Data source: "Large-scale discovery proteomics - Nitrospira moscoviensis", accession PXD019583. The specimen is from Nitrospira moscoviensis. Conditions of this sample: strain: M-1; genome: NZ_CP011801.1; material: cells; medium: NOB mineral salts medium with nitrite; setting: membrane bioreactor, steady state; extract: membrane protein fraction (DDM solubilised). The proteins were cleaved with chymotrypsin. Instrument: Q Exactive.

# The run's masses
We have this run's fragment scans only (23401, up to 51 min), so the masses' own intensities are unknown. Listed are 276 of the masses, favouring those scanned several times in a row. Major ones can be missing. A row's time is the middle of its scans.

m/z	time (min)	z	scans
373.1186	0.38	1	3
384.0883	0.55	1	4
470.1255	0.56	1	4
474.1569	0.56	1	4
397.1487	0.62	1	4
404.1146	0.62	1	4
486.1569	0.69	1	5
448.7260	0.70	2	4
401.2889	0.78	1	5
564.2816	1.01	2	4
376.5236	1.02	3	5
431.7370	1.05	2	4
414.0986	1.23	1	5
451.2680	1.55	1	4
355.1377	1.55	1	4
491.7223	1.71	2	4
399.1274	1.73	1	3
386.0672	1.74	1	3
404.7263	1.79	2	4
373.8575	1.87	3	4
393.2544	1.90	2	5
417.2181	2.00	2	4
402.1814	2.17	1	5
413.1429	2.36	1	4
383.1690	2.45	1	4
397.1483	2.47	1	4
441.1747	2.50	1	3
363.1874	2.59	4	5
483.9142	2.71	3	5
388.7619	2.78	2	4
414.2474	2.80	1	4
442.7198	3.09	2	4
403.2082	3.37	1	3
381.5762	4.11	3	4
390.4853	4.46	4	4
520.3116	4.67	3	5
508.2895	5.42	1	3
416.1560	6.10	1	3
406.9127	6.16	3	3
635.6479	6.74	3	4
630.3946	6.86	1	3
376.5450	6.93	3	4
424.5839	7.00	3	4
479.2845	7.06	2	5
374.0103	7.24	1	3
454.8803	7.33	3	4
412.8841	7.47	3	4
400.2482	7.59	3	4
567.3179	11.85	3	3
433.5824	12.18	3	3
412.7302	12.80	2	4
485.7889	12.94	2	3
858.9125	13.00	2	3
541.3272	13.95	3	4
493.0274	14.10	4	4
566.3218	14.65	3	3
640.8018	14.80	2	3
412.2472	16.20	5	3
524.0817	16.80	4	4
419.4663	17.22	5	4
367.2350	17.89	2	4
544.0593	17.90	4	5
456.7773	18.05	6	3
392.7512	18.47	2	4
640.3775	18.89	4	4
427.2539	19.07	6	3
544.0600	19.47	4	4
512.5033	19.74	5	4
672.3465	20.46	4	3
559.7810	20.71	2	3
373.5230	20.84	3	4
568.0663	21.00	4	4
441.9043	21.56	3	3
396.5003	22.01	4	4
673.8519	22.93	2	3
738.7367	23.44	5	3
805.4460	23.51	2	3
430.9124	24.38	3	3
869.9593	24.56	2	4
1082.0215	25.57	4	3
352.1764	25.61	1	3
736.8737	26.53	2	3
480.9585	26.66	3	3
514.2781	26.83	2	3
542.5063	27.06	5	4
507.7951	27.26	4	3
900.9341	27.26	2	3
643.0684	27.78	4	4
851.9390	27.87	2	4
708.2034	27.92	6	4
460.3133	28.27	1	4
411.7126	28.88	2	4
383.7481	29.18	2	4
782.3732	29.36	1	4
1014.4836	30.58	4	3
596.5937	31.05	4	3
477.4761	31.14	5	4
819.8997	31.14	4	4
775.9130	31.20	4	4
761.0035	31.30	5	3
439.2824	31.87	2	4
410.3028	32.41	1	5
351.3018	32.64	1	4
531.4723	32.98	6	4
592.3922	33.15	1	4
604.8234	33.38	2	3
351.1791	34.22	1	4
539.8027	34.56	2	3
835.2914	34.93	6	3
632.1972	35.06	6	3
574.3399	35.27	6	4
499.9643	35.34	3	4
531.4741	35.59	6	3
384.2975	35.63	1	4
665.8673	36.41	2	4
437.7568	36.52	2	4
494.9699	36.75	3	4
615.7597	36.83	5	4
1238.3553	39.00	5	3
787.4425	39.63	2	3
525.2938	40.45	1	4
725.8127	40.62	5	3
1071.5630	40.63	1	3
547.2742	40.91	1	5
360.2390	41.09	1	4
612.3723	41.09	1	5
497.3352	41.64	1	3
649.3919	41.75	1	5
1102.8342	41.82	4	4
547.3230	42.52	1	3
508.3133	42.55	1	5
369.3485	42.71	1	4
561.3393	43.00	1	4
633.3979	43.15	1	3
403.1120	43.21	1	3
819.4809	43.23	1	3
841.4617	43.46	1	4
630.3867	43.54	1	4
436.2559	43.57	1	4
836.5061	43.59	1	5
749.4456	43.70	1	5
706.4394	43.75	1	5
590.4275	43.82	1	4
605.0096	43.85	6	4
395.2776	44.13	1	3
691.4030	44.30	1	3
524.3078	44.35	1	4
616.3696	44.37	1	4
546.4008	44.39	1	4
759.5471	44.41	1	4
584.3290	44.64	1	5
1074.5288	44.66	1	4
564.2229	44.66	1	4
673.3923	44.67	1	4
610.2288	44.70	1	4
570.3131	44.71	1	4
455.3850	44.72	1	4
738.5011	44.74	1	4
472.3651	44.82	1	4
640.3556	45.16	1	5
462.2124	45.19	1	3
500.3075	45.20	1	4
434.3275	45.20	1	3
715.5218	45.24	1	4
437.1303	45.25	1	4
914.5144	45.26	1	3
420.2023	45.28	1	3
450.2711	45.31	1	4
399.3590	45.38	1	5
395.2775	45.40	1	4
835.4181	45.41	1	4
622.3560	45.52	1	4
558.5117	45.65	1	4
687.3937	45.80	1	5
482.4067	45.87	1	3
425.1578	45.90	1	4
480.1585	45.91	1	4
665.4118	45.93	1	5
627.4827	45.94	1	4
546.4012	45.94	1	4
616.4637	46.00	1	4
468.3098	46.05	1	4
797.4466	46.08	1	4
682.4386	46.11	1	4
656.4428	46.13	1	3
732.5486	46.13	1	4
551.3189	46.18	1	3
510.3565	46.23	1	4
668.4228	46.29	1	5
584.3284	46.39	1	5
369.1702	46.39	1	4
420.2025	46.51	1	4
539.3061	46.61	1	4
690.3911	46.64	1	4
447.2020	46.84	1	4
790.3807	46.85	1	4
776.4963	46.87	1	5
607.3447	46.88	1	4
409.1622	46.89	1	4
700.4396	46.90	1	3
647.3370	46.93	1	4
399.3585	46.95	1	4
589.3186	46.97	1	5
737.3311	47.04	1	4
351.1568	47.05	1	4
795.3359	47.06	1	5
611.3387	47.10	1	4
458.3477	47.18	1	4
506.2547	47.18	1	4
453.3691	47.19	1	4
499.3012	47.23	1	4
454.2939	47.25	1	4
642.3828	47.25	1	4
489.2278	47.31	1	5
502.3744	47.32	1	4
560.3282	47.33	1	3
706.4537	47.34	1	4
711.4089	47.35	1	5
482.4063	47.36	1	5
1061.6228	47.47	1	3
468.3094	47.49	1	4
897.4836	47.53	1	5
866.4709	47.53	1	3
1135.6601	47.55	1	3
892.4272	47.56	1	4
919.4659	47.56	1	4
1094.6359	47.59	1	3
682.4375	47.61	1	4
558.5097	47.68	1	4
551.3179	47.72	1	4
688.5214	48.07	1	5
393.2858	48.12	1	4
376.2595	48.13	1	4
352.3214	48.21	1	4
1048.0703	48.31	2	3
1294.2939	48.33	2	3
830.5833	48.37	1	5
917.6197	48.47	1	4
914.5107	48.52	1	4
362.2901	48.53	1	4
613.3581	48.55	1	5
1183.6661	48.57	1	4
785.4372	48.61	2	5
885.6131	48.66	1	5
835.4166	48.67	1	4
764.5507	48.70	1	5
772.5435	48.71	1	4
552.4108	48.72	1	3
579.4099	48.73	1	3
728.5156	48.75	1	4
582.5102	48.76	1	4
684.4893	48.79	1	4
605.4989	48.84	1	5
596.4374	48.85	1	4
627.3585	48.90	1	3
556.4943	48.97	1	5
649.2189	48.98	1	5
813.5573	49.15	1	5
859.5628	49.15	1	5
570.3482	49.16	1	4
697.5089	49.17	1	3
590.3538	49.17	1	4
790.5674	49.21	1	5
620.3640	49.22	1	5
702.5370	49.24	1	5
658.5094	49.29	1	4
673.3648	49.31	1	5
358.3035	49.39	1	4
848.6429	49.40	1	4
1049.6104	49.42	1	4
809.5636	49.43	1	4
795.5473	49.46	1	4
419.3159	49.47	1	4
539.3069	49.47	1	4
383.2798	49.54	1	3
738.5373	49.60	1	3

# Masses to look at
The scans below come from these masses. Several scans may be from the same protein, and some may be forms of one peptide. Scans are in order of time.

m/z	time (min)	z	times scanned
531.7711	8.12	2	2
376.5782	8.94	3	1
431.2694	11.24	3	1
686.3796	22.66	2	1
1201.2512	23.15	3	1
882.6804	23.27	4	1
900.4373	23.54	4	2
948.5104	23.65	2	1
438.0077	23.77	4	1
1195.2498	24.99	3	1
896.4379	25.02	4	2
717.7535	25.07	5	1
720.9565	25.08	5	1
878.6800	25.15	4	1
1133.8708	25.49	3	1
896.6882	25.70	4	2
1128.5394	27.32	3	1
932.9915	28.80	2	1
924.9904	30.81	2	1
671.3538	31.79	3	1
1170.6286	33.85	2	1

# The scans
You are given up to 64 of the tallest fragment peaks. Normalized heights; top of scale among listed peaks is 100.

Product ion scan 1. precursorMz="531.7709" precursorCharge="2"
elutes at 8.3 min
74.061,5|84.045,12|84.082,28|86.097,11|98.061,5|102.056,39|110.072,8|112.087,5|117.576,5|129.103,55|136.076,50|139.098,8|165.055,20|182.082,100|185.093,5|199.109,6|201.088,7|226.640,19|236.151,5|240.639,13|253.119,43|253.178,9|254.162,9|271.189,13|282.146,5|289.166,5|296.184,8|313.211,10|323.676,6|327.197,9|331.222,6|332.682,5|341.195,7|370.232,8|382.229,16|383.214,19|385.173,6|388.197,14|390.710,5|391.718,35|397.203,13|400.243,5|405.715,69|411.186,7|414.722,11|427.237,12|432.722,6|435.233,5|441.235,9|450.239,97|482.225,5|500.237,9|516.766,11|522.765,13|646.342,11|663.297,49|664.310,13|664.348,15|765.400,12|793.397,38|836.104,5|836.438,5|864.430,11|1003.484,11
Assignments:
y1 +Y: 182.082
y2 +A: 253.119
y6: 663.297
b2 +RR: 313.211
b3 +S: 400.243
b6 2+ +PPS: 341.195
b7 2+ +E: 405.715
b8 2+ +A: 441.235
b2-NH3: 296.184
b3-H2O: 382.229
b3-NH3: 383.214
b4-NH3 2+: 240.639
b5-NH3 2+: 289.166
b6-NH3 2+: 332.682
b7-NH3: 793.397
b7-NH3 2+: 397.203
b8-NH3: 864.430
b8-NH3 2+: 432.722
precursor-H2O 2+: 522.765
int SP: 185.093
int EA: 201.088
int SPP: 282.146
int PSEA: 385.173
int PPSE: 411.186
int PPSEA: 482.225
E-H2O immonium: 84.045
E immonium: 102.056
R-NH3 immonium: 112.087
Y immonium: 136.076
Top hit: RRSPPSEAY
Chance of being right: 90%
Could also be: nothing close
From: Glycine-zipper-containing OmpA-like membrane domain-containing protein (NITMOv2_2440, A0A0K2GD29)

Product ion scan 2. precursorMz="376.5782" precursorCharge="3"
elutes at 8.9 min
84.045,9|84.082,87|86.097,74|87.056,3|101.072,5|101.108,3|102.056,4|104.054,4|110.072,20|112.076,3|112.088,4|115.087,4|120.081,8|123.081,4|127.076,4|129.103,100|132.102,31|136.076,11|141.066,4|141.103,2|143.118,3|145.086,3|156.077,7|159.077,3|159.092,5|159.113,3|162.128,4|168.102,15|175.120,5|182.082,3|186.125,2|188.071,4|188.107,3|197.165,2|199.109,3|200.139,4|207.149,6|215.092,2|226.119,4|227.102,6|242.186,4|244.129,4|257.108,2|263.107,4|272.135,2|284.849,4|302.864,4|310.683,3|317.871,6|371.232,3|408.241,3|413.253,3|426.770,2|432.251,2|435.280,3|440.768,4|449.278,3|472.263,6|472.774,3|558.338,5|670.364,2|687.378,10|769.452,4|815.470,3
Assignments:
y1 +L: 132.102
b2 +KD: 244.129
b8 2+: 449.278
b2-H2O: 226.119
b2-NH3: 227.102
b8-NH3 2+: 440.768
a1: 101.108
int GKQV: 413.253
Q-NH3 immonium: 84.045
K-NH3 immonium: 84.082
L/I immonium: 86.097
Q immonium: 101.072
Top hit: KDLKGKQVVL
Chance of being right: 65%
Could also be: nothing close
From: thioredoxin-dependent peroxiredoxin (bcp, A0A0K2GAH9), if the peptide is right

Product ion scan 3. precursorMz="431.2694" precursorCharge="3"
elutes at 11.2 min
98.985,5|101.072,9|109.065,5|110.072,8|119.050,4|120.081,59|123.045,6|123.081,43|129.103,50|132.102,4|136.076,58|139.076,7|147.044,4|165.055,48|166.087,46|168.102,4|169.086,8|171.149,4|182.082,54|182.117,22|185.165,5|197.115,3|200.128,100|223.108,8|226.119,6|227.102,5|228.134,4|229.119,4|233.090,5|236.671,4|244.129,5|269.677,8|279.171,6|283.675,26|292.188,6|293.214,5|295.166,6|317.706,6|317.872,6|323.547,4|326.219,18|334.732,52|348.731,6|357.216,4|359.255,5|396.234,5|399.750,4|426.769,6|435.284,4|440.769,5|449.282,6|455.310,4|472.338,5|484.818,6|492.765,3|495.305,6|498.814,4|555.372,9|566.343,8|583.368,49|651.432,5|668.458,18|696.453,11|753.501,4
Assignments:
y1 +Y: 182.082
y2 +L: 295.166
b2 +KD: 244.129
b3 +L: 357.216
b7 2+: 399.750
b8 2+ +V: 449.282
b9 2+ +V: 498.814
b2-H2O: 226.119
b2-NH3: 227.102
b8-NH3 2+: 440.769
Q immonium: 101.072
Y immonium: 136.076
Top hit: KDLKGKQVVLY selected as M+1
Chance of being right: 90%
Could also be: nothing close
From: thioredoxin-dependent peroxiredoxin (bcp, A0A0K2GAH9)

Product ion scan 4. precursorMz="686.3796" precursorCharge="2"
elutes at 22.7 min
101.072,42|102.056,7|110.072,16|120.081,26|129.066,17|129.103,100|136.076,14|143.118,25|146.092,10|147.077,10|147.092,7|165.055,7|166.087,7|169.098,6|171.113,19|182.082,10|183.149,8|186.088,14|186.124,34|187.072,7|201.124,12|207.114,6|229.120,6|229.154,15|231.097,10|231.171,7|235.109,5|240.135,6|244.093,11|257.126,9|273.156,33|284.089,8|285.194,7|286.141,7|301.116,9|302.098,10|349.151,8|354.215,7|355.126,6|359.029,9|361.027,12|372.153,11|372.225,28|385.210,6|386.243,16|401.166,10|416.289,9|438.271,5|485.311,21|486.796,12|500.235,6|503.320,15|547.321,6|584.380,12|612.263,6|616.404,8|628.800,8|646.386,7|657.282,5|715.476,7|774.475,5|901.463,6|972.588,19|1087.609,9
Assignments:
y2 +VL: 231.171
y4 +GK: 416.289
y5 +S: 503.320
y6 +I: 616.404
y7 +V: 715.476
b2 +AG: 129.066
b3 +Q: 257.126
b4 +D: 372.153
b7 +GEV: 657.282
y5-H2O: 485.311
b4-NH3: 355.126
a2: 101.072
E immonium: 102.056
Top hit: AGQDGEVVISGKVL
Chance of being right: 99%
Could also be: nothing close
From: Lipoprotein (NITMOv2_1176, A0A0K2GAH5)

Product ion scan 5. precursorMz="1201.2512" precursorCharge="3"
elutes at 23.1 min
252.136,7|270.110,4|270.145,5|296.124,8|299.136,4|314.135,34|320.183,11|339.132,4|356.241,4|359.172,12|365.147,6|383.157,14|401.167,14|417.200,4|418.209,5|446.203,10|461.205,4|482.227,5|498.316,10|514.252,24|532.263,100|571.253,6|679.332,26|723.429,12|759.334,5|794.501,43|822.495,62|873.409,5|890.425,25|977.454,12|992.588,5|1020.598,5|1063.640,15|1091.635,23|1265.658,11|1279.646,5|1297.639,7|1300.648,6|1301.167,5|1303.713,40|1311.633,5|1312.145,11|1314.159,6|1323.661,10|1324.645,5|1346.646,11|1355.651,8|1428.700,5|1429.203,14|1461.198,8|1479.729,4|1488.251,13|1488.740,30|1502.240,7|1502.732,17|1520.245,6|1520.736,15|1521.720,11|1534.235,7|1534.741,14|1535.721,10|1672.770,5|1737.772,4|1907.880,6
Assignments:
y3 +TSL: 320.183
y5 +PD: 532.263
y6 +F: 679.332
y8 +PN: 890.425
y9 +S: 977.454
b3 +AKR: 356.241
b5 +AA: 498.316
b8 +PGA: 723.429
b9 +V: 822.495
b11 +PT: 1020.598
b12 +A: 1091.635
b14 +PD: 1303.713
b28 2+: 1311.633
b32 2+: 1534.235
y4-H2O: 417.200
y5-H2O: 514.252
y8-NH3: 873.409
b29-NH3 2+: 1346.646
a9: 794.501
a12: 1063.640
int PTA-H2O: 252.136
int PDG: 270.110
int PTA: 270.145
int PDT-H2O: 296.124
int SPN: 299.136
int PDT: 314.135
int PNF: 359.172
int PDTS: 401.167
int SPNF: 446.203
int FPDT: 461.205
int PTAPD: 482.227
int PNFPD: 571.253
b28 2+ 13C: 1312.145
b32 2+ 13C: 1534.741
Top hit: AKRAAPGAVPTAPDGM[+15.9949]NASGSEGREAGVSPNFPDTSL selected as M+3
Chance of being right: 65%
Could also be: AKRAAPGAVPTAPDGM[+15.9949]N[+0.9840]ASGSEGREAGVSPNFPDTSL selected as M+2 (confidence 25%)
From: Peptidoglycan-associated protein (pal, A0A0K2GHI3)

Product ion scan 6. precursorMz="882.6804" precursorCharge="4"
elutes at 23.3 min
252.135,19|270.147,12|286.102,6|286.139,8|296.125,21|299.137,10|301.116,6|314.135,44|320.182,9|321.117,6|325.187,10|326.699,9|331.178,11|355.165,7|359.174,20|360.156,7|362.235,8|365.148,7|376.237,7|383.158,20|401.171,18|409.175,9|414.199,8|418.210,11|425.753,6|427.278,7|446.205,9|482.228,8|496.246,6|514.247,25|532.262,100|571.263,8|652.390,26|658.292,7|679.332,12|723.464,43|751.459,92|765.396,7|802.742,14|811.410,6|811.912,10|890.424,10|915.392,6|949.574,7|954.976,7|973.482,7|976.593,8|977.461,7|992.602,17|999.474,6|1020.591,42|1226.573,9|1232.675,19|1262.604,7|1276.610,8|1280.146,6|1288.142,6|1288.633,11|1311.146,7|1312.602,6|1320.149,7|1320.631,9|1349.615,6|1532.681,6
Assignments:
y3 +TSL: 320.182
y5 +PD: 532.262
y6 +F: 679.332
y8 +PN: 890.424
y9 +S: 977.461
b4: 427.278
b7 +PGA: 652.390
b7 2+: 326.699
b8 +V: 751.459
b8 2+: 376.237
b11 +PTA: 1020.591
b13 +PD: 1232.675
b17 2+: 811.410
b31 3+: 999.474
y5-H2O: 514.247
a8: 723.464
a11: 992.602
int PTA-H2O: 252.135
int PTA: 270.147
int PDT-H2O: 296.125
int SPN: 299.137
int PDT: 314.135
int PGAV: 325.187
int PNF: 359.174
int FPD: 360.156
int PDTS: 401.171
int SPNF: 446.205
int PTAPD: 482.228
b17 2+ 13C: 811.912
Top hit: KRAAPGAVPTAPDGM[+15.9949]NASGSEGREAGVSPNFPDTSL
Chance of being right: 90%
Could also be: nothing close
From: Peptidoglycan-associated protein (pal, A0A0K2GHI3)

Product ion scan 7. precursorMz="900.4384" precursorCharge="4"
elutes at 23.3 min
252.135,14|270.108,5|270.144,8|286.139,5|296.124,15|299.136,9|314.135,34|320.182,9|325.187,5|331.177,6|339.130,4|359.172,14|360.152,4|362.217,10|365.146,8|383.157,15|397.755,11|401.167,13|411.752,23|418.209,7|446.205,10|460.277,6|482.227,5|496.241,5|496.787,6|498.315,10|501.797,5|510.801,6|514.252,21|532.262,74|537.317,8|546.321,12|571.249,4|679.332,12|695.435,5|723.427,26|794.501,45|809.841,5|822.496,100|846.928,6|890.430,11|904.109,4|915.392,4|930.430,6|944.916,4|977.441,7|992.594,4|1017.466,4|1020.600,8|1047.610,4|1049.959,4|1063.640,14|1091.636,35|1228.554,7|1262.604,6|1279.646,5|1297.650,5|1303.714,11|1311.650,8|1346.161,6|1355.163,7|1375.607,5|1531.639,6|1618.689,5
Against scan 6, the neutral mass is about 71.03 Da heavier. Shared peaks include scan 6's y3, y5, y6 and y8. Moved by the same mass, divided by the ion's charge: scan 6's b4 to 498.315 (b5 here), b7 to 723.427 (b8 here), b7 2+ to 362.217 (b8 2+ here), b8 to 822.496 (b9 here), b8 2+ to 411.752 (b9 2+ here).
Assignments:
y3 +TSL: 320.182
y5 +PD: 532.262
y6 +F: 679.332
y8 +PN: 890.430
b5: 498.315
b8 +PGA: 723.427
b8 2+: 362.217
b9 +V: 822.496
b9 2+: 411.752
b10 2+ +P: 460.277
b11 +T: 1020.600
b11 2+: 510.801
b12 +A: 1091.636
b12 2+: 546.321
b14 +PD: 1303.714
b18 2+: 846.928
b28 2+: 1311.650
b29 2+ +S: 1355.163
y5-H2O: 514.252
b11-H2O 2+: 501.797
b12-H2O 2+: 537.317
b29-H2O 2+: 1346.161
a8: 695.435
a9: 794.501
a12: 1063.640
int PTA-H2O: 252.135
int PDG: 270.108
int PTA: 270.144
int PDT-H2O: 296.124
int SPN: 299.136
int PDT: 314.135
int PGAV: 325.187
int PNF: 359.172
int PDTS: 401.167
int SPNF: 446.205
int PTAPD: 482.227
int PNFPD: 571.249
Top hit: AKRAAPGAVPTAPDGM[+15.9949]NASGSEGREAGVSPNFPDTSL
Chance of being right: 90%
Could also be: nothing close
From: Peptidoglycan-associated protein (pal, A0A0K2GHI3)

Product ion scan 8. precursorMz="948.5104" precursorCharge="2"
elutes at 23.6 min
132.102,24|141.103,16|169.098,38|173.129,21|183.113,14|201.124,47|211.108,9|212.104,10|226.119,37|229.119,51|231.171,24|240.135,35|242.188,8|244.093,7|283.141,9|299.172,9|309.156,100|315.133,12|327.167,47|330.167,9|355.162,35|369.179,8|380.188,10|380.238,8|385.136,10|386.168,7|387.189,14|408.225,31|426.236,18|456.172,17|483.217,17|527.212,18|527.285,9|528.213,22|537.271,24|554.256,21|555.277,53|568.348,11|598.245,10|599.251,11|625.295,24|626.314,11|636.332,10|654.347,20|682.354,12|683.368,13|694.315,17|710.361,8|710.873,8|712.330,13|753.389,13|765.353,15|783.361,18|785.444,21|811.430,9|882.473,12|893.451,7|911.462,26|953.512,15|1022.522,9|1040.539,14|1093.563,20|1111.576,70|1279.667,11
Assignments:
y1 +L: 132.102
y2 +V: 231.171
y8: 785.444
b2 +SL: 201.124
b6: 568.348
b7 +D: 683.368
b8 +Q: 811.430
b9 +A: 882.473
b10 +A: 953.512
b11 +S: 1040.539
b12 +A: 1111.576
b14 +PA: 1279.667
b2-H2O: 183.113
b11-H2O: 1022.522
b12-H2O: 1093.563
b16-H2O 2+: 710.361
a2: 173.129
int PAG: 226.119
int PAA: 240.135
int ADQ: 315.133
int ASAP: 327.167
int TVE: 330.167
int PAAD: 355.162
int AADQ: 386.168
int GTVE: 387.189
int PAGTV: 426.236
int PAADQA: 554.256
int PAGTVE: 555.277
Top hit: SLKPAADQAASAPAGTVEVL
Chance of being right: 99%
Could also be: nothing close
From: Lipoprotein (NITMOv2_1176, A0A0K2GAH5)

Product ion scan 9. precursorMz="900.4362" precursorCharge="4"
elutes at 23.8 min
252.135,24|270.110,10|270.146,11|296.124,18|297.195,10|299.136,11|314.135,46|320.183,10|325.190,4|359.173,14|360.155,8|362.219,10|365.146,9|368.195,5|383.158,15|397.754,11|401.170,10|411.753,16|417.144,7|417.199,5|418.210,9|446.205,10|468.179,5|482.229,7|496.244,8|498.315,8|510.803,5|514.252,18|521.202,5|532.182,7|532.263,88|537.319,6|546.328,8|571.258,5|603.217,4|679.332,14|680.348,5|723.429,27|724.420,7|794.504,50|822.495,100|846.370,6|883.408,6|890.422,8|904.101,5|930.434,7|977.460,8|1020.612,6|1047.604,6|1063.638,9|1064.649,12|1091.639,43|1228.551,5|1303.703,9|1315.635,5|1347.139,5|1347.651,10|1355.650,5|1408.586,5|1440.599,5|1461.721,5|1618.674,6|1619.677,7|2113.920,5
Same precursor as scan 7 and at about the same time. The peaks in common include that scan's b11 2+, b12, b12 2+, b14, y3, y5, y6 and y8.
Assignments:
y3 +TSL: 320.183
y5 +PD: 532.263
y6 +F: 679.332
y8 +PN: 890.422
y9 +S: 977.460
b5: 498.315
b8 +PGA: 723.429
b8 2+: 362.219
b9 +V: 822.495
b9 2+: 411.753
b11 +PT: 1020.612
b11 2+: 510.803
b12 +A: 1091.639
b12 2+: 546.328
b14 +PD: 1303.703
y4-H2O: 417.199
y5-H2O: 514.252
y13-H2O: 1315.635
b12-H2O 2+: 537.319
a9: 794.504
a12: 1063.638
int PTA-H2O: 252.135
int PDG: 270.110
int PTA: 270.146
int PDT-H2O: 296.124
int SPN: 299.136
int PDT: 314.135
int PGAV: 325.190
int PNF: 359.173
int FPD: 360.155
int PDTS: 401.170
int PDGM[+15.9949]: 417.144
int SPNF: 446.205
int PTAPD: 482.229
Top hit: AKRAAPGAVPTAPDGM[+15.9949]NASGSEGREAGVSPNFPDTSL
Chance of being right: 90%
Could also be: nothing close
From: Peptidoglycan-associated protein (pal, A0A0K2GHI3)

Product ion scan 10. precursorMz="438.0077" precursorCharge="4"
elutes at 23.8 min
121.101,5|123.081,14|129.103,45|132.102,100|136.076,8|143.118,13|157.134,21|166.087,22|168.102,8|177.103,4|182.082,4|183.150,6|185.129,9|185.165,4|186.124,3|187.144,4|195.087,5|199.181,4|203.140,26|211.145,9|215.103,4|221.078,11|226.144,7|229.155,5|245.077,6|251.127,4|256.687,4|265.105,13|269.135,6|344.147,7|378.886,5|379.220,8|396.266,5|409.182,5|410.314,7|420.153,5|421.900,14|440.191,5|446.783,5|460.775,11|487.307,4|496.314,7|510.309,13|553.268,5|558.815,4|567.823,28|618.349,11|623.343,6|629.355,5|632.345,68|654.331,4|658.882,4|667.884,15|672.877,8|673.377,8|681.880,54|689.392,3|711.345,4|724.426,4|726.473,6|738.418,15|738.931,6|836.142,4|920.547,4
Assignments:
y1 +L: 132.102
y2 +A: 203.140
b4 2+: 256.687
b6 +VD: 726.473
b8 +GH: 920.547
b8 2+: 460.775
b9 2+ +V: 510.309
b10 2+ +D: 567.823
b10 3+: 378.886
b11 2+ +E: 632.345
b11 3+: 421.900
b12 2+ +V: 681.880
b13 2+ +L: 738.418
y2-H2O: 185.129
b10-H2O 2+: 558.815
b11-H2O 2+: 623.343
b12-H2O 2+: 672.877
b12-NH3 2+: 673.377
int GH: 195.087
int VD: 215.103
int DE: 245.077
int VDE: 344.147
int VDGH: 409.182
Top hit: RKVKVDGHVDEVLAAL
Chance of being right: 99%
Could also be: nothing close
From: thioredoxin-dependent peroxiredoxin (bcp, A0A0K2GAH9)

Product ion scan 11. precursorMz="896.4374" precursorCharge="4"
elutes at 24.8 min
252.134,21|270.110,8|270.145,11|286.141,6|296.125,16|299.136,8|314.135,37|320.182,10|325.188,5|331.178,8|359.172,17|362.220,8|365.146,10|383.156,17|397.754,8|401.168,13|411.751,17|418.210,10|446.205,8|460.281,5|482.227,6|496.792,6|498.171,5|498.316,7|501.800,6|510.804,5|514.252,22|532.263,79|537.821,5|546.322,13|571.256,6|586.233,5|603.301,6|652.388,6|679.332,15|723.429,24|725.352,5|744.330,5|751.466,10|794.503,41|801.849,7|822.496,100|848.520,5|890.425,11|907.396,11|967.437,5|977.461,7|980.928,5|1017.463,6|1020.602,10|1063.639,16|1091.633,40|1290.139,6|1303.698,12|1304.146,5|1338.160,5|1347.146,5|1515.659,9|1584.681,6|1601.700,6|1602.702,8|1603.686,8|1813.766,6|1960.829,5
Against scan 9, this peptide measures about 16.00 Da lighter. Recurring here: that scan's b12, b12 2+, b14, y3, y5, y6, y8 and y9.
Assignments:
y3 +TSL: 320.182
y5 +PD: 532.263
y6 +F: 679.332
y8 +PN: 890.425
y9 +S: 977.461
b5: 498.316
b7 +PG: 652.388
b8 +A: 723.429
b8 2+: 362.220
b9 +V: 822.496
b9 2+: 411.751
b10 2+ +P: 460.281
b11 +T: 1020.602
b11 2+: 510.804
b12 +A: 1091.633
b12 2+: 546.322
b14 +PD: 1303.698
b29 2+: 1347.146
y5-H2O: 514.252
b11-H2O 2+: 501.800
b29-H2O 2+: 1338.160
a9: 794.503
a12: 1063.639
int PTA-H2O: 252.134
int PDG: 270.110
int PTA: 270.145
int PDT-H2O: 296.125
int SPN: 299.136
int PDT: 314.135
int PGAV: 325.188
int PNF: 359.172
int PDTS: 401.168
int SPNF: 446.205
int PTAPD: 482.227
int PNFPD: 571.256
int PDGMNA: 586.233
Top hit: AKRAAPGAVPTAPDGMNASGSEGREAGVSPNFPDTSL
Chance of being right: 90%
Could also be: nothing close
From: Peptidoglycan-associated protein (pal, A0A0K2GHI3)

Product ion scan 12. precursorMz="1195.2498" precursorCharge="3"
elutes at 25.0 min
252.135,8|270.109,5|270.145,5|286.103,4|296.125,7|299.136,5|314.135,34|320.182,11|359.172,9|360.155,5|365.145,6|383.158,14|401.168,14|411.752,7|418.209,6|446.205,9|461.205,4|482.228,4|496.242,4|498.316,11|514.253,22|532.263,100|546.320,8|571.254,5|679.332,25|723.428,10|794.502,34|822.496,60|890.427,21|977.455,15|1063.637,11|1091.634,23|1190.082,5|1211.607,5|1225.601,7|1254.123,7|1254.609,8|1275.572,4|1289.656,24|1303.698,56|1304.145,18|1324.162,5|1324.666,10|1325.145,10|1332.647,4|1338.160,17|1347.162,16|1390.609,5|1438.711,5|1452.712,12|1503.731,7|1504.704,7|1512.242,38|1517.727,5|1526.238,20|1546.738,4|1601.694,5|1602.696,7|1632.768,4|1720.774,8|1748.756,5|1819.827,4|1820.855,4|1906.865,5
Assignments:
y3 +TSL: 320.182
y5 +PD: 532.263
y6 +F: 679.332
y8 +PN: 890.427
y9 +S: 977.455
y15: 1546.738
y18 +GSE: 1819.827
y19 +S: 1906.865
b5: 498.316
b8 +PGA: 723.428
b9 +V: 822.496
b9 2+: 411.752
b12 +PTA: 1091.634
b12 2+: 546.320
b14 +PD: 1303.698
b25 2+: 1190.082
b26 2+ +A: 1225.601
b27 2+ +G: 1254.123
b29 2+ +VS: 1347.162
b31 2+ +PN: 1452.712
b32 2+ +F: 1526.238
y5-H2O: 514.253
b29-H2O 2+: 1338.160
b32-NH3 2+: 1517.727
a9: 794.502
a12: 1063.637
int PTA-H2O: 252.135
int PDG: 270.109
int PTA: 270.145
int PDT-H2O: 296.125
int SPN: 299.136
int PDT: 314.135
int PNF: 359.172
int FPD: 360.155
int PDTS: 401.168
int SPNF: 446.205
int FPDT: 461.205
int PTAPD: 482.228
int PNFPD: 571.254
Top hit: AKRAAPGAVPTAPDGMNASGSEGREAGVSPNFPDTSL selected as M+1
Chance of being right: 90%
Could also be: nothing close
From: Peptidoglycan-associated protein (pal, A0A0K2GHI3)

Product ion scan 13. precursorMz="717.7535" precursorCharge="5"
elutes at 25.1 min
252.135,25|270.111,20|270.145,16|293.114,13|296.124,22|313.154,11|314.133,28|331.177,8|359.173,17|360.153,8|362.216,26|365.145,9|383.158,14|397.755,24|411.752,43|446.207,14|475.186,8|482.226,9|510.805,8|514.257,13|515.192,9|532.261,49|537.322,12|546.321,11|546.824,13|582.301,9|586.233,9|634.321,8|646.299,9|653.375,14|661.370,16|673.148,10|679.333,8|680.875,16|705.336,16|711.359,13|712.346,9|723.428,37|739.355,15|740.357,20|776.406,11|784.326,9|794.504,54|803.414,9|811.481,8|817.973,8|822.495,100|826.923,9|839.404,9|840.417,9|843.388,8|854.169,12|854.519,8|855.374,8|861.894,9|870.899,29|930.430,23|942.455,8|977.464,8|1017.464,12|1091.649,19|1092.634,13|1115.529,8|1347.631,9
Assignments:
y5: 532.261
y6 +F: 679.333
y9 +SPN: 977.464
b8: 723.428
b8 2+: 362.216
b9 +V: 822.495
b9 2+: 411.752
b11 2+ +PT: 510.805
b12 +A: 1091.649
b12 2+: 546.321
b15 2+ +PDG: 680.875
b17 2+ +MN: 803.414
y5-H2O: 514.257
y11-H2O: 1115.529
b12-H2O 2+: 537.322
a9: 794.504
int PTA-H2O: 252.135
int PDG: 270.111
int PTA: 270.145
int PNF: 359.173
int SPNF: 446.207
int PTAPD: 482.226
int PDGMN: 515.192
int PDGMNA: 586.233
b12 2+ 13C: 546.824
Top hit: AKRAAPGAVPTAPDGMNASGSEGREAGVSPNFPDTSL selected as M+2
Chance of being right: 90%
Could also be: nothing close
From: Peptidoglycan-associated protein (pal, A0A0K2GHI3)

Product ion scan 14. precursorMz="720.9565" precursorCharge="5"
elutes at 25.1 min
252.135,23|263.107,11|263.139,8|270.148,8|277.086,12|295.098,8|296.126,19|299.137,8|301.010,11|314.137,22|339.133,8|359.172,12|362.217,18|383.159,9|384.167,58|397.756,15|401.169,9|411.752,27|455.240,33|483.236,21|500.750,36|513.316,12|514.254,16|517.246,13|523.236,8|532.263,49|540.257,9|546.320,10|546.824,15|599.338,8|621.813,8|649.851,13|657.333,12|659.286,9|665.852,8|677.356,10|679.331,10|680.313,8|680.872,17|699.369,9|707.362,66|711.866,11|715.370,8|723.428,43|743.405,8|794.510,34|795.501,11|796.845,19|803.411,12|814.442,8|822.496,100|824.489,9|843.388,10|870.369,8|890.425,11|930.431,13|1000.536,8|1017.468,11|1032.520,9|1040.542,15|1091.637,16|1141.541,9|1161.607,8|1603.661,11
Assignments:
y5: 532.263
y6 +F: 679.331
y8 +PN: 890.425
b8: 723.428
b8 2+: 362.217
b9 +V: 822.496
b9 2+: 411.752
b12 +PTA: 1091.637
b12 2+: 546.320
b15 2+ +PDG: 680.872
y5-H2O: 514.254
int PDT-H2O: 296.126
int SPN: 299.137
int PDT: 314.137
int PNF: 359.172
int PDTS: 401.169
b12 2+ 13C: 546.824
Top hit: AKRAAPGAVPTAPDGM[+15.9949]NASGSEGREAGVSPNFPDTSL selected as M+2
Chance of being right: 55%
Could also be: nothing close
From: Peptidoglycan-associated protein (pal, A0A0K2GHI3), if the peptide is right

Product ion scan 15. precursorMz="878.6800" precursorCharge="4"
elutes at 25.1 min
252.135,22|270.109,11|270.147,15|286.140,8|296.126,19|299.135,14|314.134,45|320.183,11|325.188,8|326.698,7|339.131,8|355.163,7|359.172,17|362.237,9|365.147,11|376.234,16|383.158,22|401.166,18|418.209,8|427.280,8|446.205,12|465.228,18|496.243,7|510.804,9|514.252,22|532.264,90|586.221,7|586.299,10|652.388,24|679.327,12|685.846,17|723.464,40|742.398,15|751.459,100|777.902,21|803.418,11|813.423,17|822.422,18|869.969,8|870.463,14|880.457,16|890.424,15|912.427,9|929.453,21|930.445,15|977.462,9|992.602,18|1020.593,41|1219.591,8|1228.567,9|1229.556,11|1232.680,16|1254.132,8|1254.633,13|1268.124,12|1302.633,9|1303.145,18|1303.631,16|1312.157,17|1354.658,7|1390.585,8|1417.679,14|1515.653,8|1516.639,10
Compared with scan 6, the neutral mass is about 16.00 Da lighter. Recurring here: that scan's b8 2+, b11, b13, y3, y5, y6, y8 and y9. Moved by the same mass, divided by the ion's charge: scan 6's b17 2+ to 803.418.
Assignments:
y3 +TSL: 320.183
y5 +PD: 532.264
y6 +F: 679.327
y8 +PN: 890.424
y9 +S: 977.462
b4: 427.280
b7 +PGA: 652.388
b7 2+: 326.698
b8 +V: 751.459
b8 2+: 376.234
b11 +PTA: 1020.593
b11 2+: 510.804
b13 +PD: 1232.680
b17 2+: 803.418
b27 2+: 1268.124
y5-H2O: 514.252
b28-H2O 2+: 1302.633
b28-NH3 2+: 1303.145
a8: 723.464
a11: 992.602
int PTA-H2O: 252.135
int PDG: 270.109
int PTA: 270.147
int PDT-H2O: 296.126
int SPN: 299.135
int PDT: 314.134
int PGAV: 325.188
int PNF: 359.172
int PDTS: 401.166
int SPNF: 446.205
Top hit: KRAAPGAVPTAPDGMNASGSEGREAGVSPNFPDTSL
Chance of being right: 90%
Could also be: nothing close
From: Peptidoglycan-associated protein (pal, A0A0K2GHI3)

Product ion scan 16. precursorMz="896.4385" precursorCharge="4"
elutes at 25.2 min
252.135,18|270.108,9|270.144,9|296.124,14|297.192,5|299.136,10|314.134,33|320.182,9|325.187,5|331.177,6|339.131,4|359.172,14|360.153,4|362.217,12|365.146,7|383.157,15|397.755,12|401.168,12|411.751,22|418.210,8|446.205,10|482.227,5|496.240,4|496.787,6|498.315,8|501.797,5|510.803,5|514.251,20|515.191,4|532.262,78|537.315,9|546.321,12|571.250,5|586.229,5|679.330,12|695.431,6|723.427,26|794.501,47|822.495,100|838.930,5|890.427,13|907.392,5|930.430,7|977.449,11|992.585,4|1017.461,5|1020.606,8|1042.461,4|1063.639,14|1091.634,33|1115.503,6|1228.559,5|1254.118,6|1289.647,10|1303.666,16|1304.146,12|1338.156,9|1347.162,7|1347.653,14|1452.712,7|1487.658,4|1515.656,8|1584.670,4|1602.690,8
The same precursor as scan 11 and at about the same time. Recurring here: that scan's b11 2+, b12, b12 2+, b29 2+, y3, y5, y6 and y8.
Assignments:
y3 +TSL: 320.182
y5 +PD: 532.262
y6 +F: 679.330
y8 +PN: 890.427
b5: 498.315
b8 +PGA: 723.427
b8 2+: 362.217
b9 +V: 822.495
b9 2+: 411.751
b11 2+ +PT: 510.803
b12 +A: 1091.634
b12 2+: 546.321
b18 2+: 838.930
b27 2+: 1254.118
b29 2+ +VS: 1347.162
b31 2+ +PN: 1452.712
y5-H2O: 514.251
b11-H2O 2+: 501.797
b12-H2O 2+: 537.315
b29-H2O 2+: 1338.156
a8: 695.431
a9: 794.501
a12: 1063.639
int PTA-H2O: 252.135
int PDG: 270.108
int PTA: 270.144
int PDT-H2O: 296.124
int SPN: 299.136
int PDT: 314.134
int PGAV: 325.187
int PNF: 359.172
int PDTS: 401.168
int SPNF: 446.205
int PTAPD: 482.227
int PDGMN: 515.191
int PNFPD: 571.250
int PDGMNA: 586.229
b29 2+ 13C: 1347.653
Top hit: AKRAAPGAVPTAPDGMNASGSEGREAGVSPNFPDTSL
Chance of being right: 90%
Could also be: nothing close
From: Peptidoglycan-associated protein (pal, A0A0K2GHI3)

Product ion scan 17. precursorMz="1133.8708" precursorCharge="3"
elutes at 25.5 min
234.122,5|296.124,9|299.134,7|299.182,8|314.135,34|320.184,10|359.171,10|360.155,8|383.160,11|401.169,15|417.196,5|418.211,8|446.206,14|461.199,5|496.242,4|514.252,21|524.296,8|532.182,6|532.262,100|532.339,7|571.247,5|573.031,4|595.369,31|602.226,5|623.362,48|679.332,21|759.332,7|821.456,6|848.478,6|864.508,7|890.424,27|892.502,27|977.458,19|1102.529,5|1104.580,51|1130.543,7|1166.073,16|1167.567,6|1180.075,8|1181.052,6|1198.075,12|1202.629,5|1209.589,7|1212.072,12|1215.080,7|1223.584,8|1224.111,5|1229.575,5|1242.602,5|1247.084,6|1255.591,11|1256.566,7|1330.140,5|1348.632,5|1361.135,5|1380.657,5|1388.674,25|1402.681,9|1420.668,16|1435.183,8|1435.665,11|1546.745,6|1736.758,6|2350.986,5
Relative to scan 6, the neutral mass is about 128.10 Da lighter. Recurring here: scan 6's y3, y5, y6, y8 and y9. Shifted by that mass: that scan's b4 to 299.182 (b3 here), b7 to 524.296 (b6 here), b8 to 623.362 (b7 here), b11 to 892.502 (b10 here), b13 to 1104.580 (b12 here).
Assignments:
y3 +TSL: 320.184
y5 +PD: 532.262
y6 +F: 679.332
y8 +PN: 890.424
y9 +S: 977.458
y15: 1546.745
b3 +RAA: 299.182
b6 +PGA: 524.296
b7 +V: 623.362
b9 +PT: 821.456
b10 +A: 892.502
b12 +PD: 1104.580
b26 2+: 1212.072
b27 2+ +S: 1255.591
b29 2+ +PN: 1361.135
y4-H2O: 417.196
y5-H2O: 514.252
b27-NH3 2+: 1247.084
a7: 595.369
a10: 864.508
int PDT-H2O: 296.124
int SPN: 299.134
int PDT: 314.135
int PNF: 359.171
int FPD: 360.155
int PDTS: 401.169
int SPNF: 446.206
int PNFPD: 571.247
int PDGM[+15.9949]NA: 602.226
Top hit: RAAPGAVPTAPDGM[+15.9949]NASGSEGREAGVSPNFPDTSL
Chance of being right: 90%
Could also be: nothing close
From: Peptidoglycan-associated protein (pal, A0A0K2GHI3)

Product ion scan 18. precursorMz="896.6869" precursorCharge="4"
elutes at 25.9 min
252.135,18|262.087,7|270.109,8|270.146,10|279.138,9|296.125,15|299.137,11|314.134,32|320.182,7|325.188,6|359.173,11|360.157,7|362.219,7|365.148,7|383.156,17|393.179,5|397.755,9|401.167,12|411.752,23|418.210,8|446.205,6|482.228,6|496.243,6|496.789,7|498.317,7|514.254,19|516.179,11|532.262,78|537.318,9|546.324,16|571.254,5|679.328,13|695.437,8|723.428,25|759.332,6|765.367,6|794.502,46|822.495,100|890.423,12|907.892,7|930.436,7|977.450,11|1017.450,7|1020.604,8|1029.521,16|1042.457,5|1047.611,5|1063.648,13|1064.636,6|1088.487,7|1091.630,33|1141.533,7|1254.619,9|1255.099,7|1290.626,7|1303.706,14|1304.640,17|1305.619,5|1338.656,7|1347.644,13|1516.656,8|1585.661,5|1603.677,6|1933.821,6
Compared with scan 16, this peptide measures about 0.99 Da heavier. Shared peaks include that scan's b9, b9 2+, b12, b12 2+, y3, y5, y6 and y8. Shifted by that mass, divided by the ion's charge: that scan's b27 2+ to 1254.619, b29 2+ to 1347.644.
Assignments:
y3 +TSL: 320.182
y5 +PD: 532.262
y6 +F: 679.328
y8 +PN: 890.423
y9 +S: 977.450
b5: 498.317
b8 +PGA: 723.428
b8 2+: 362.219
b9 +V: 822.495
b9 2+: 411.752
b11 +PT: 1020.604
b12 +A: 1091.630
b12 2+: 546.324
b14 +PD: 1303.706
b27 2+: 1254.619
b29 2+ +VS: 1347.644
y5-H2O: 514.254
y15-NH3 2+: 765.367
b12-H2O 2+: 537.318
b29-H2O 2+: 1338.656
a8: 695.437
a9: 794.502
int PTA-H2O: 252.135
int PDG: 270.109
int PTA: 270.146
int PDT-H2O: 296.125
int SPN: 299.137
int PDT: 314.134
int PGAV: 325.188
int PNF: 359.173
int FPD: 360.157
int PDTS: 401.167
int SPNF: 446.205
int PTAPD: 482.228
int PDGMN[+0.9840]: 516.179
int PNFPD: 571.254
Top hit: AKRAAPGAVPTAPDGMN[+0.9840]ASGSEGREAGVSPNFPDTSL
Chance of being right: 65%
Could also be: AKRAAPGAVPTAPDGMNASGSEGREAGVSPNFPDTSL selected as M+1 (confidence 10%)
From: Peptidoglycan-associated protein (pal, A0A0K2GHI3), if the peptide is right

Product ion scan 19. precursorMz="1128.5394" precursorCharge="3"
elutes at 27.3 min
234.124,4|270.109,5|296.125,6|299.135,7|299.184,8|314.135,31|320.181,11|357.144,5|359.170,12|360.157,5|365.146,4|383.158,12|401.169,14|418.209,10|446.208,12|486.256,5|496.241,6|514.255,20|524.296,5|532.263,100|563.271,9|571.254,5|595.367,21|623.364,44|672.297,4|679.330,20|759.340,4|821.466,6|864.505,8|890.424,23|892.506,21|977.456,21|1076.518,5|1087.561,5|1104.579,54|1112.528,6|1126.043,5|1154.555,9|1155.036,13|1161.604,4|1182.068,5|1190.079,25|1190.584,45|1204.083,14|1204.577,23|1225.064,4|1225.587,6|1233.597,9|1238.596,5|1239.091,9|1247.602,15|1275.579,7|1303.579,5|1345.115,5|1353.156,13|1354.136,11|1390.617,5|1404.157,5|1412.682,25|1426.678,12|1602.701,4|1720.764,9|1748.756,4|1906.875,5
Relative to scan 17, the neutral mass is about 15.99 Da lighter. Shared peaks include scan 17's b9, b10, b12, y3, y5, y6, y8 and y9. Shifted by that mass, divided by the ion's charge: that scan's b26 2+ to 1204.083, b27 2+ to 1247.602, b29 2+ to 1353.156.
Assignments:
y3 +TSL: 320.181
y5 +PD: 532.263
y6 +F: 679.330
y8 +PN: 890.424
y9 +S: 977.456
y10 +V: 1076.518
y12 +AG: 1204.577
y19: 1906.875
b3 +RAA: 299.184
b6 +PGA: 524.296
b7 +V: 623.364
b9 +PT: 821.466
b10 +A: 892.506
b12 +PD: 1104.579
b13 +G: 1161.604
b24 2+: 1126.043
b25 2+ +G: 1154.555
b26 2+ +V: 1204.083
b27 2+ +S: 1247.602
b29 2+ +PN: 1353.156
b30 2+ +F: 1426.678
y5-H2O: 514.255
b12-NH3: 1087.561
b27-H2O 2+: 1238.596
b27-NH3 2+: 1239.091
a7: 595.367
a10: 864.505
int PDG: 270.109
int PDT-H2O: 296.125
int SPN: 299.135
int PDT: 314.135
int PNF: 359.170
int FPD: 360.157
int PDTS: 401.169
int SPNF: 446.208
int PNFPD: 571.254
int PNFPDT: 672.297
Top hit: RAAPGAVPTAPDGMNASGSEGREAGVSPNFPDTSL
Chance of being right: 90%
Could also be: nothing close
From: Peptidoglycan-associated protein (pal, A0A0K2GHI3)

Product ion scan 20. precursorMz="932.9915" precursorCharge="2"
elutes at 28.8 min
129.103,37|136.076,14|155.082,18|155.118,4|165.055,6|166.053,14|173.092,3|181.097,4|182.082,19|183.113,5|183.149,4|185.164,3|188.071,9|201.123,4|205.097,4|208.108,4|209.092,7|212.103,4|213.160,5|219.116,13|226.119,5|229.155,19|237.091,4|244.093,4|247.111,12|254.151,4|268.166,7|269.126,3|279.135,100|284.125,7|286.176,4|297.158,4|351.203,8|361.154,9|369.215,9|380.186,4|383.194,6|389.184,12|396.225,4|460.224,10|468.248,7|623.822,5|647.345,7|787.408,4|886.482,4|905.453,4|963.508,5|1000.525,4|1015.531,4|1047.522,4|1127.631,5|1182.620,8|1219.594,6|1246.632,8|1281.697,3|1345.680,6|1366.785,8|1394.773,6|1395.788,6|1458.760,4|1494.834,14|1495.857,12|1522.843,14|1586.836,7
Assignments:
y1 +Y: 182.082
y2 +P: 279.135
b2 +M[+15.9949]V: 247.111
b3 +N: 361.154
b4 +V: 460.224
b8: 963.508
b11 +PGE: 1246.632
b11 2+: 623.822
b12 +V: 1345.680
b14 +IQ: 1586.836
y3-H2O: 389.184
y7-H2O: 787.408
y9-H2O: 1047.522
b2-CH4SO: 183.113
b3-CH4SO: 297.158
b4-CH4SO: 396.225
b12-CH4SO: 1281.697
b13-CH4SO: 1394.773
b14-CH4SO: 1522.843
a2: 219.116
int PGE: 284.125
int PGEV: 383.194
Y immonium: 136.076
b13-CH4SO 13C: 1395.788
Top hit: M[+15.9949]VNVIARYPGEVIQPY
Chance of being right: 99%
Could also be: nothing close
From: Outer membrane protein beta-barrel domain-containing protein (NITMOv2_4554, A0A0K2GJ06)

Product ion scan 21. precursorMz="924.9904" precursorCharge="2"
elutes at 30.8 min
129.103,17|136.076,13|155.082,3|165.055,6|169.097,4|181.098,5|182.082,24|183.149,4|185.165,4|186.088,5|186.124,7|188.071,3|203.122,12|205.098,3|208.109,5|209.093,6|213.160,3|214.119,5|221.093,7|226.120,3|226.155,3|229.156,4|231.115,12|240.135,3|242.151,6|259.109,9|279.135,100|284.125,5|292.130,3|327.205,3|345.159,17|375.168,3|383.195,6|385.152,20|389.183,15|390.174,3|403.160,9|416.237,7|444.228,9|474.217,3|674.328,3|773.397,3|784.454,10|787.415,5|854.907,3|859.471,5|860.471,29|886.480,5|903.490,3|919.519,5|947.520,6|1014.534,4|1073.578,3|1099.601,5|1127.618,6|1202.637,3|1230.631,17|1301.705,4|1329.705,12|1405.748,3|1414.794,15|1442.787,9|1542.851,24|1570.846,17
Compared with scan 20, this peptide measures about 16.00 Da lighter. The peaks in common include scan 20's y1 and y2. Moved by the same mass: scan 20's b2 to 231.115, b3 to 345.159, b4 to 444.228, b8 to 947.520, b11 to 1230.631.
Assignments:
y1 +Y: 182.082
y2 +P: 279.135
y12: 1405.748
y15 2+ +VNV: 859.471
b2 +MV: 231.115
b3 +N: 345.159
b4 +V: 444.228
b7 +IAR: 784.454
b8 +Y: 947.520
b11 +PGE: 1230.631
b12 +V: 1329.705
b13 +I: 1442.787
b14 +Q: 1570.846
y3-H2O: 389.183
a2: 203.122
a8: 919.519
a11: 1202.637
a12: 1301.705
a13: 1414.794
a14: 1542.851
int PG: 155.082
int VI-CO: 185.165
int VN-CO: 186.124
int VI: 213.160
int VN: 214.119
int QP: 226.120
int IQ: 242.151
int PGE: 284.125
int NVI: 327.205
int PGEV: 383.195
Y immonium: 136.076
Top hit: MVNVIARYPGEVIQPY
Chance of being right: 99%
Could also be: nothing close
From: Outer membrane protein beta-barrel domain-containing protein (NITMOv2_4554, A0A0K2GJ06)

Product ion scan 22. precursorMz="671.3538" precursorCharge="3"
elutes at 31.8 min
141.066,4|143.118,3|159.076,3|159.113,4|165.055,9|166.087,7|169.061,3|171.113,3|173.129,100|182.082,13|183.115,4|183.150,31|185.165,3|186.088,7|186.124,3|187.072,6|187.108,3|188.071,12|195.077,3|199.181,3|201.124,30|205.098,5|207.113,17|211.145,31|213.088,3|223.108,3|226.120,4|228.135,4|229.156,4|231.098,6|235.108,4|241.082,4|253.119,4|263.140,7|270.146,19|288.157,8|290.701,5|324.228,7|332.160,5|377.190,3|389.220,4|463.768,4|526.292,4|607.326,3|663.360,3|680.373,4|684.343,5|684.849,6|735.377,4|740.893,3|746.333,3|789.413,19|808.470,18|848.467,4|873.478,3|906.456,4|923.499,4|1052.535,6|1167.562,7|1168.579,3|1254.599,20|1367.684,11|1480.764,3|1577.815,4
Assignments:
y1 +Y: 182.082
y2 +A: 253.119
y6: 680.373
y7 +K: 808.470
y8 +D: 923.499
y9 +E: 1052.535
y10 +D: 1167.562
y11 +S: 1254.599
y12 +L: 1367.684
y12 2+: 684.343
y13 +L: 1480.764
y13 2+: 740.893
y14 +P: 1577.815
y14 2+: 789.413
y16 2+ +SF: 906.456
b2 +SL: 201.124
b3 +S: 288.157
y2-H2O: 235.108
b2-H2O: 183.115
b3-H2O: 270.146
a2: 173.129
int VA-CO: 143.118
int VA: 171.113
int PL-CO: 183.150
int PL: 211.145
int PLL: 324.228
int SFP: 332.160
y12 2+ 13C: 684.849
Top hit: SLSFPLLSDEDKRVATAY
Chance of being right: 99%
Could also be: nothing close
From: thioredoxin-dependent peroxiredoxin (bcp, A0A0K2GAH9)

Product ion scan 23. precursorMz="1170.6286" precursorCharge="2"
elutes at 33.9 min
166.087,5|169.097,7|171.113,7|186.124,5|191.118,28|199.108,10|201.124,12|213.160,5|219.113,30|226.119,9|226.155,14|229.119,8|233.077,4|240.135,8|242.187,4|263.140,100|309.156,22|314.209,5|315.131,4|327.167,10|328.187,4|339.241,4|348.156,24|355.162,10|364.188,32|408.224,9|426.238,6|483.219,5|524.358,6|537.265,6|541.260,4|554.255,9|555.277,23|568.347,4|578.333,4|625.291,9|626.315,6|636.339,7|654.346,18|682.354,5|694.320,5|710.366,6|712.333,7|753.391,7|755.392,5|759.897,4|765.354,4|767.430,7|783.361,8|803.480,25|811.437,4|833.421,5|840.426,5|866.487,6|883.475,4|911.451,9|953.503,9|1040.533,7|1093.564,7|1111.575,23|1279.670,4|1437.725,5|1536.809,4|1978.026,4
Against scan 8, the neutral mass is about 444.24 Da heavier. Recurring here: scan 8's b2, b6, b8, b10, b11, b12 and b14.
Assignments:
y1 +F: 166.087
y2 +P: 263.140
y3 +T: 364.188
b2 +SL: 201.124
b6: 568.347
b8 +DQ: 811.437
b10 +AA: 953.503
b11 +S: 1040.533
b12 +A: 1111.575
b14 +PA: 1279.670
b16 +GT: 1437.725
b17 +V: 1536.809
b18 2+ +E: 833.421
b12-H2O: 1093.564
b16-H2O 2+: 710.366
b17-H2O 2+: 759.897
int PAG: 226.119
int PAA: 240.135
int LVT: 314.209
int ADQ: 315.131
int ASAP: 327.167
int VEV: 328.187
int LKP: 339.241
int PAAD: 355.162
int PAGTV: 426.238
int PAADQ: 483.219
int PAADQA: 554.255
int PAGTVE: 555.277
Top hit: SLKPAADQAASAPAGTVEVLVTPF
Chance of being right: 99%
Could also be: nothing close
From: Lipoprotein (NITMOv2_1176, A0A0K2GAH5)

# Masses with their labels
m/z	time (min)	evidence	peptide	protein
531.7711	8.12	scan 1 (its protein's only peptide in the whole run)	RRSPPSEAY	Glycine-zipper-containing OmpA-like membrane domain-containing protein (A0A0K2GD29) (rests on one peptide)
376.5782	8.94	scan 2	KDLKGKQVVL (uncertain)	bcp, if the peptide is right
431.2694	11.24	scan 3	KDLKGKQVVLY selected as M+1	bcp
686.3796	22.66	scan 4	AGQDGEVVISGKVL	Lipoprotein (A0A0K2GAH5)
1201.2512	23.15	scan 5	AKRAAPGAVPTAPDGM[+15.9949]NASGSEGREAGVSPNFPDTSL selected as M+3 (uncertain)	pal
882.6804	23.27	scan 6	KRAAPGAVPTAPDGM[+15.9949]NASGSEGREAGVSPNFPDTSL	pal
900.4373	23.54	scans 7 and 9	AKRAAPGAVPTAPDGM[+15.9949]NASGSEGREAGVSPNFPDTSL	pal
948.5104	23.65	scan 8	SLKPAADQAASAPAGTVEVL	Lipoprotein (A0A0K2GAH5)
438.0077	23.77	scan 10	RKVKVDGHVDEVLAAL	bcp
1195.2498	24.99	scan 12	AKRAAPGAVPTAPDGMNASGSEGREAGVSPNFPDTSL selected as M+1	pal
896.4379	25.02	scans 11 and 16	AKRAAPGAVPTAPDGMNASGSEGREAGVSPNFPDTSL	pal
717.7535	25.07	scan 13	AKRAAPGAVPTAPDGMNASGSEGREAGVSPNFPDTSL selected as M+2	pal
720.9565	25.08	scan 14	AKRAAPGAVPTAPDGM[+15.9949]NASGSEGREAGVSPNFPDTSL selected as M+2 (uncertain)	pal, if the peptide is right
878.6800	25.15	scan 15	KRAAPGAVPTAPDGMNASGSEGREAGVSPNFPDTSL	pal
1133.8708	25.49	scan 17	RAAPGAVPTAPDGM[+15.9949]NASGSEGREAGVSPNFPDTSL	pal
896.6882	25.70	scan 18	AKRAAPGAVPTAPDGMN[+0.9840]ASGSEGREAGVSPNFPDTSL (uncertain)	pal, if the peptide is right
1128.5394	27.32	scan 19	RAAPGAVPTAPDGMNASGSEGREAGVSPNFPDTSL	pal
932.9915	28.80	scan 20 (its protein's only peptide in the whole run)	M[+15.9949]VNVIARYPGEVIQPY	Outer membrane protein beta-barrel domain-containing protein (A0A0K2GJ06) (rests on one peptide)
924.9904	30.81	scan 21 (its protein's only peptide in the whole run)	MVNVIARYPGEVIQPY	Outer membrane protein beta-barrel domain-containing protein (A0A0K2GJ06) (rests on one peptide)
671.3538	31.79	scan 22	SLSFPLLSDEDKRVATAY	bcp
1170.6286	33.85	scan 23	SLKPAADQAASAPAGTVEVLVTPF	Lipoprotein (A0A0K2GAH5)

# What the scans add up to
- Scans 3, 10 and 22: 3 peptides of thioredoxin-dependent peroxiredoxin (bcp, A0A0K2GAH9). These scans cover residues 27-37, 87-104 and 138-153 of its 155 residues. Scan 2 may belong here too.
- Scans 4, 8 and 23: 3 peptides of Lipoprotein (NITMOv2_1176, A0A0K2GAH5). These scans cover residues 32-55 and 111-124 of its 207 residues.
- Scans 5, 6, 7, 9, 11, 12, 13, 15, 16, 17 and 19: 3 peptides of Peptidoglycan-associated protein (pal, A0A0K2GHI3). These scans cover residues 43-79 of its 246 residues. Scans 14 and 18 may belong here too.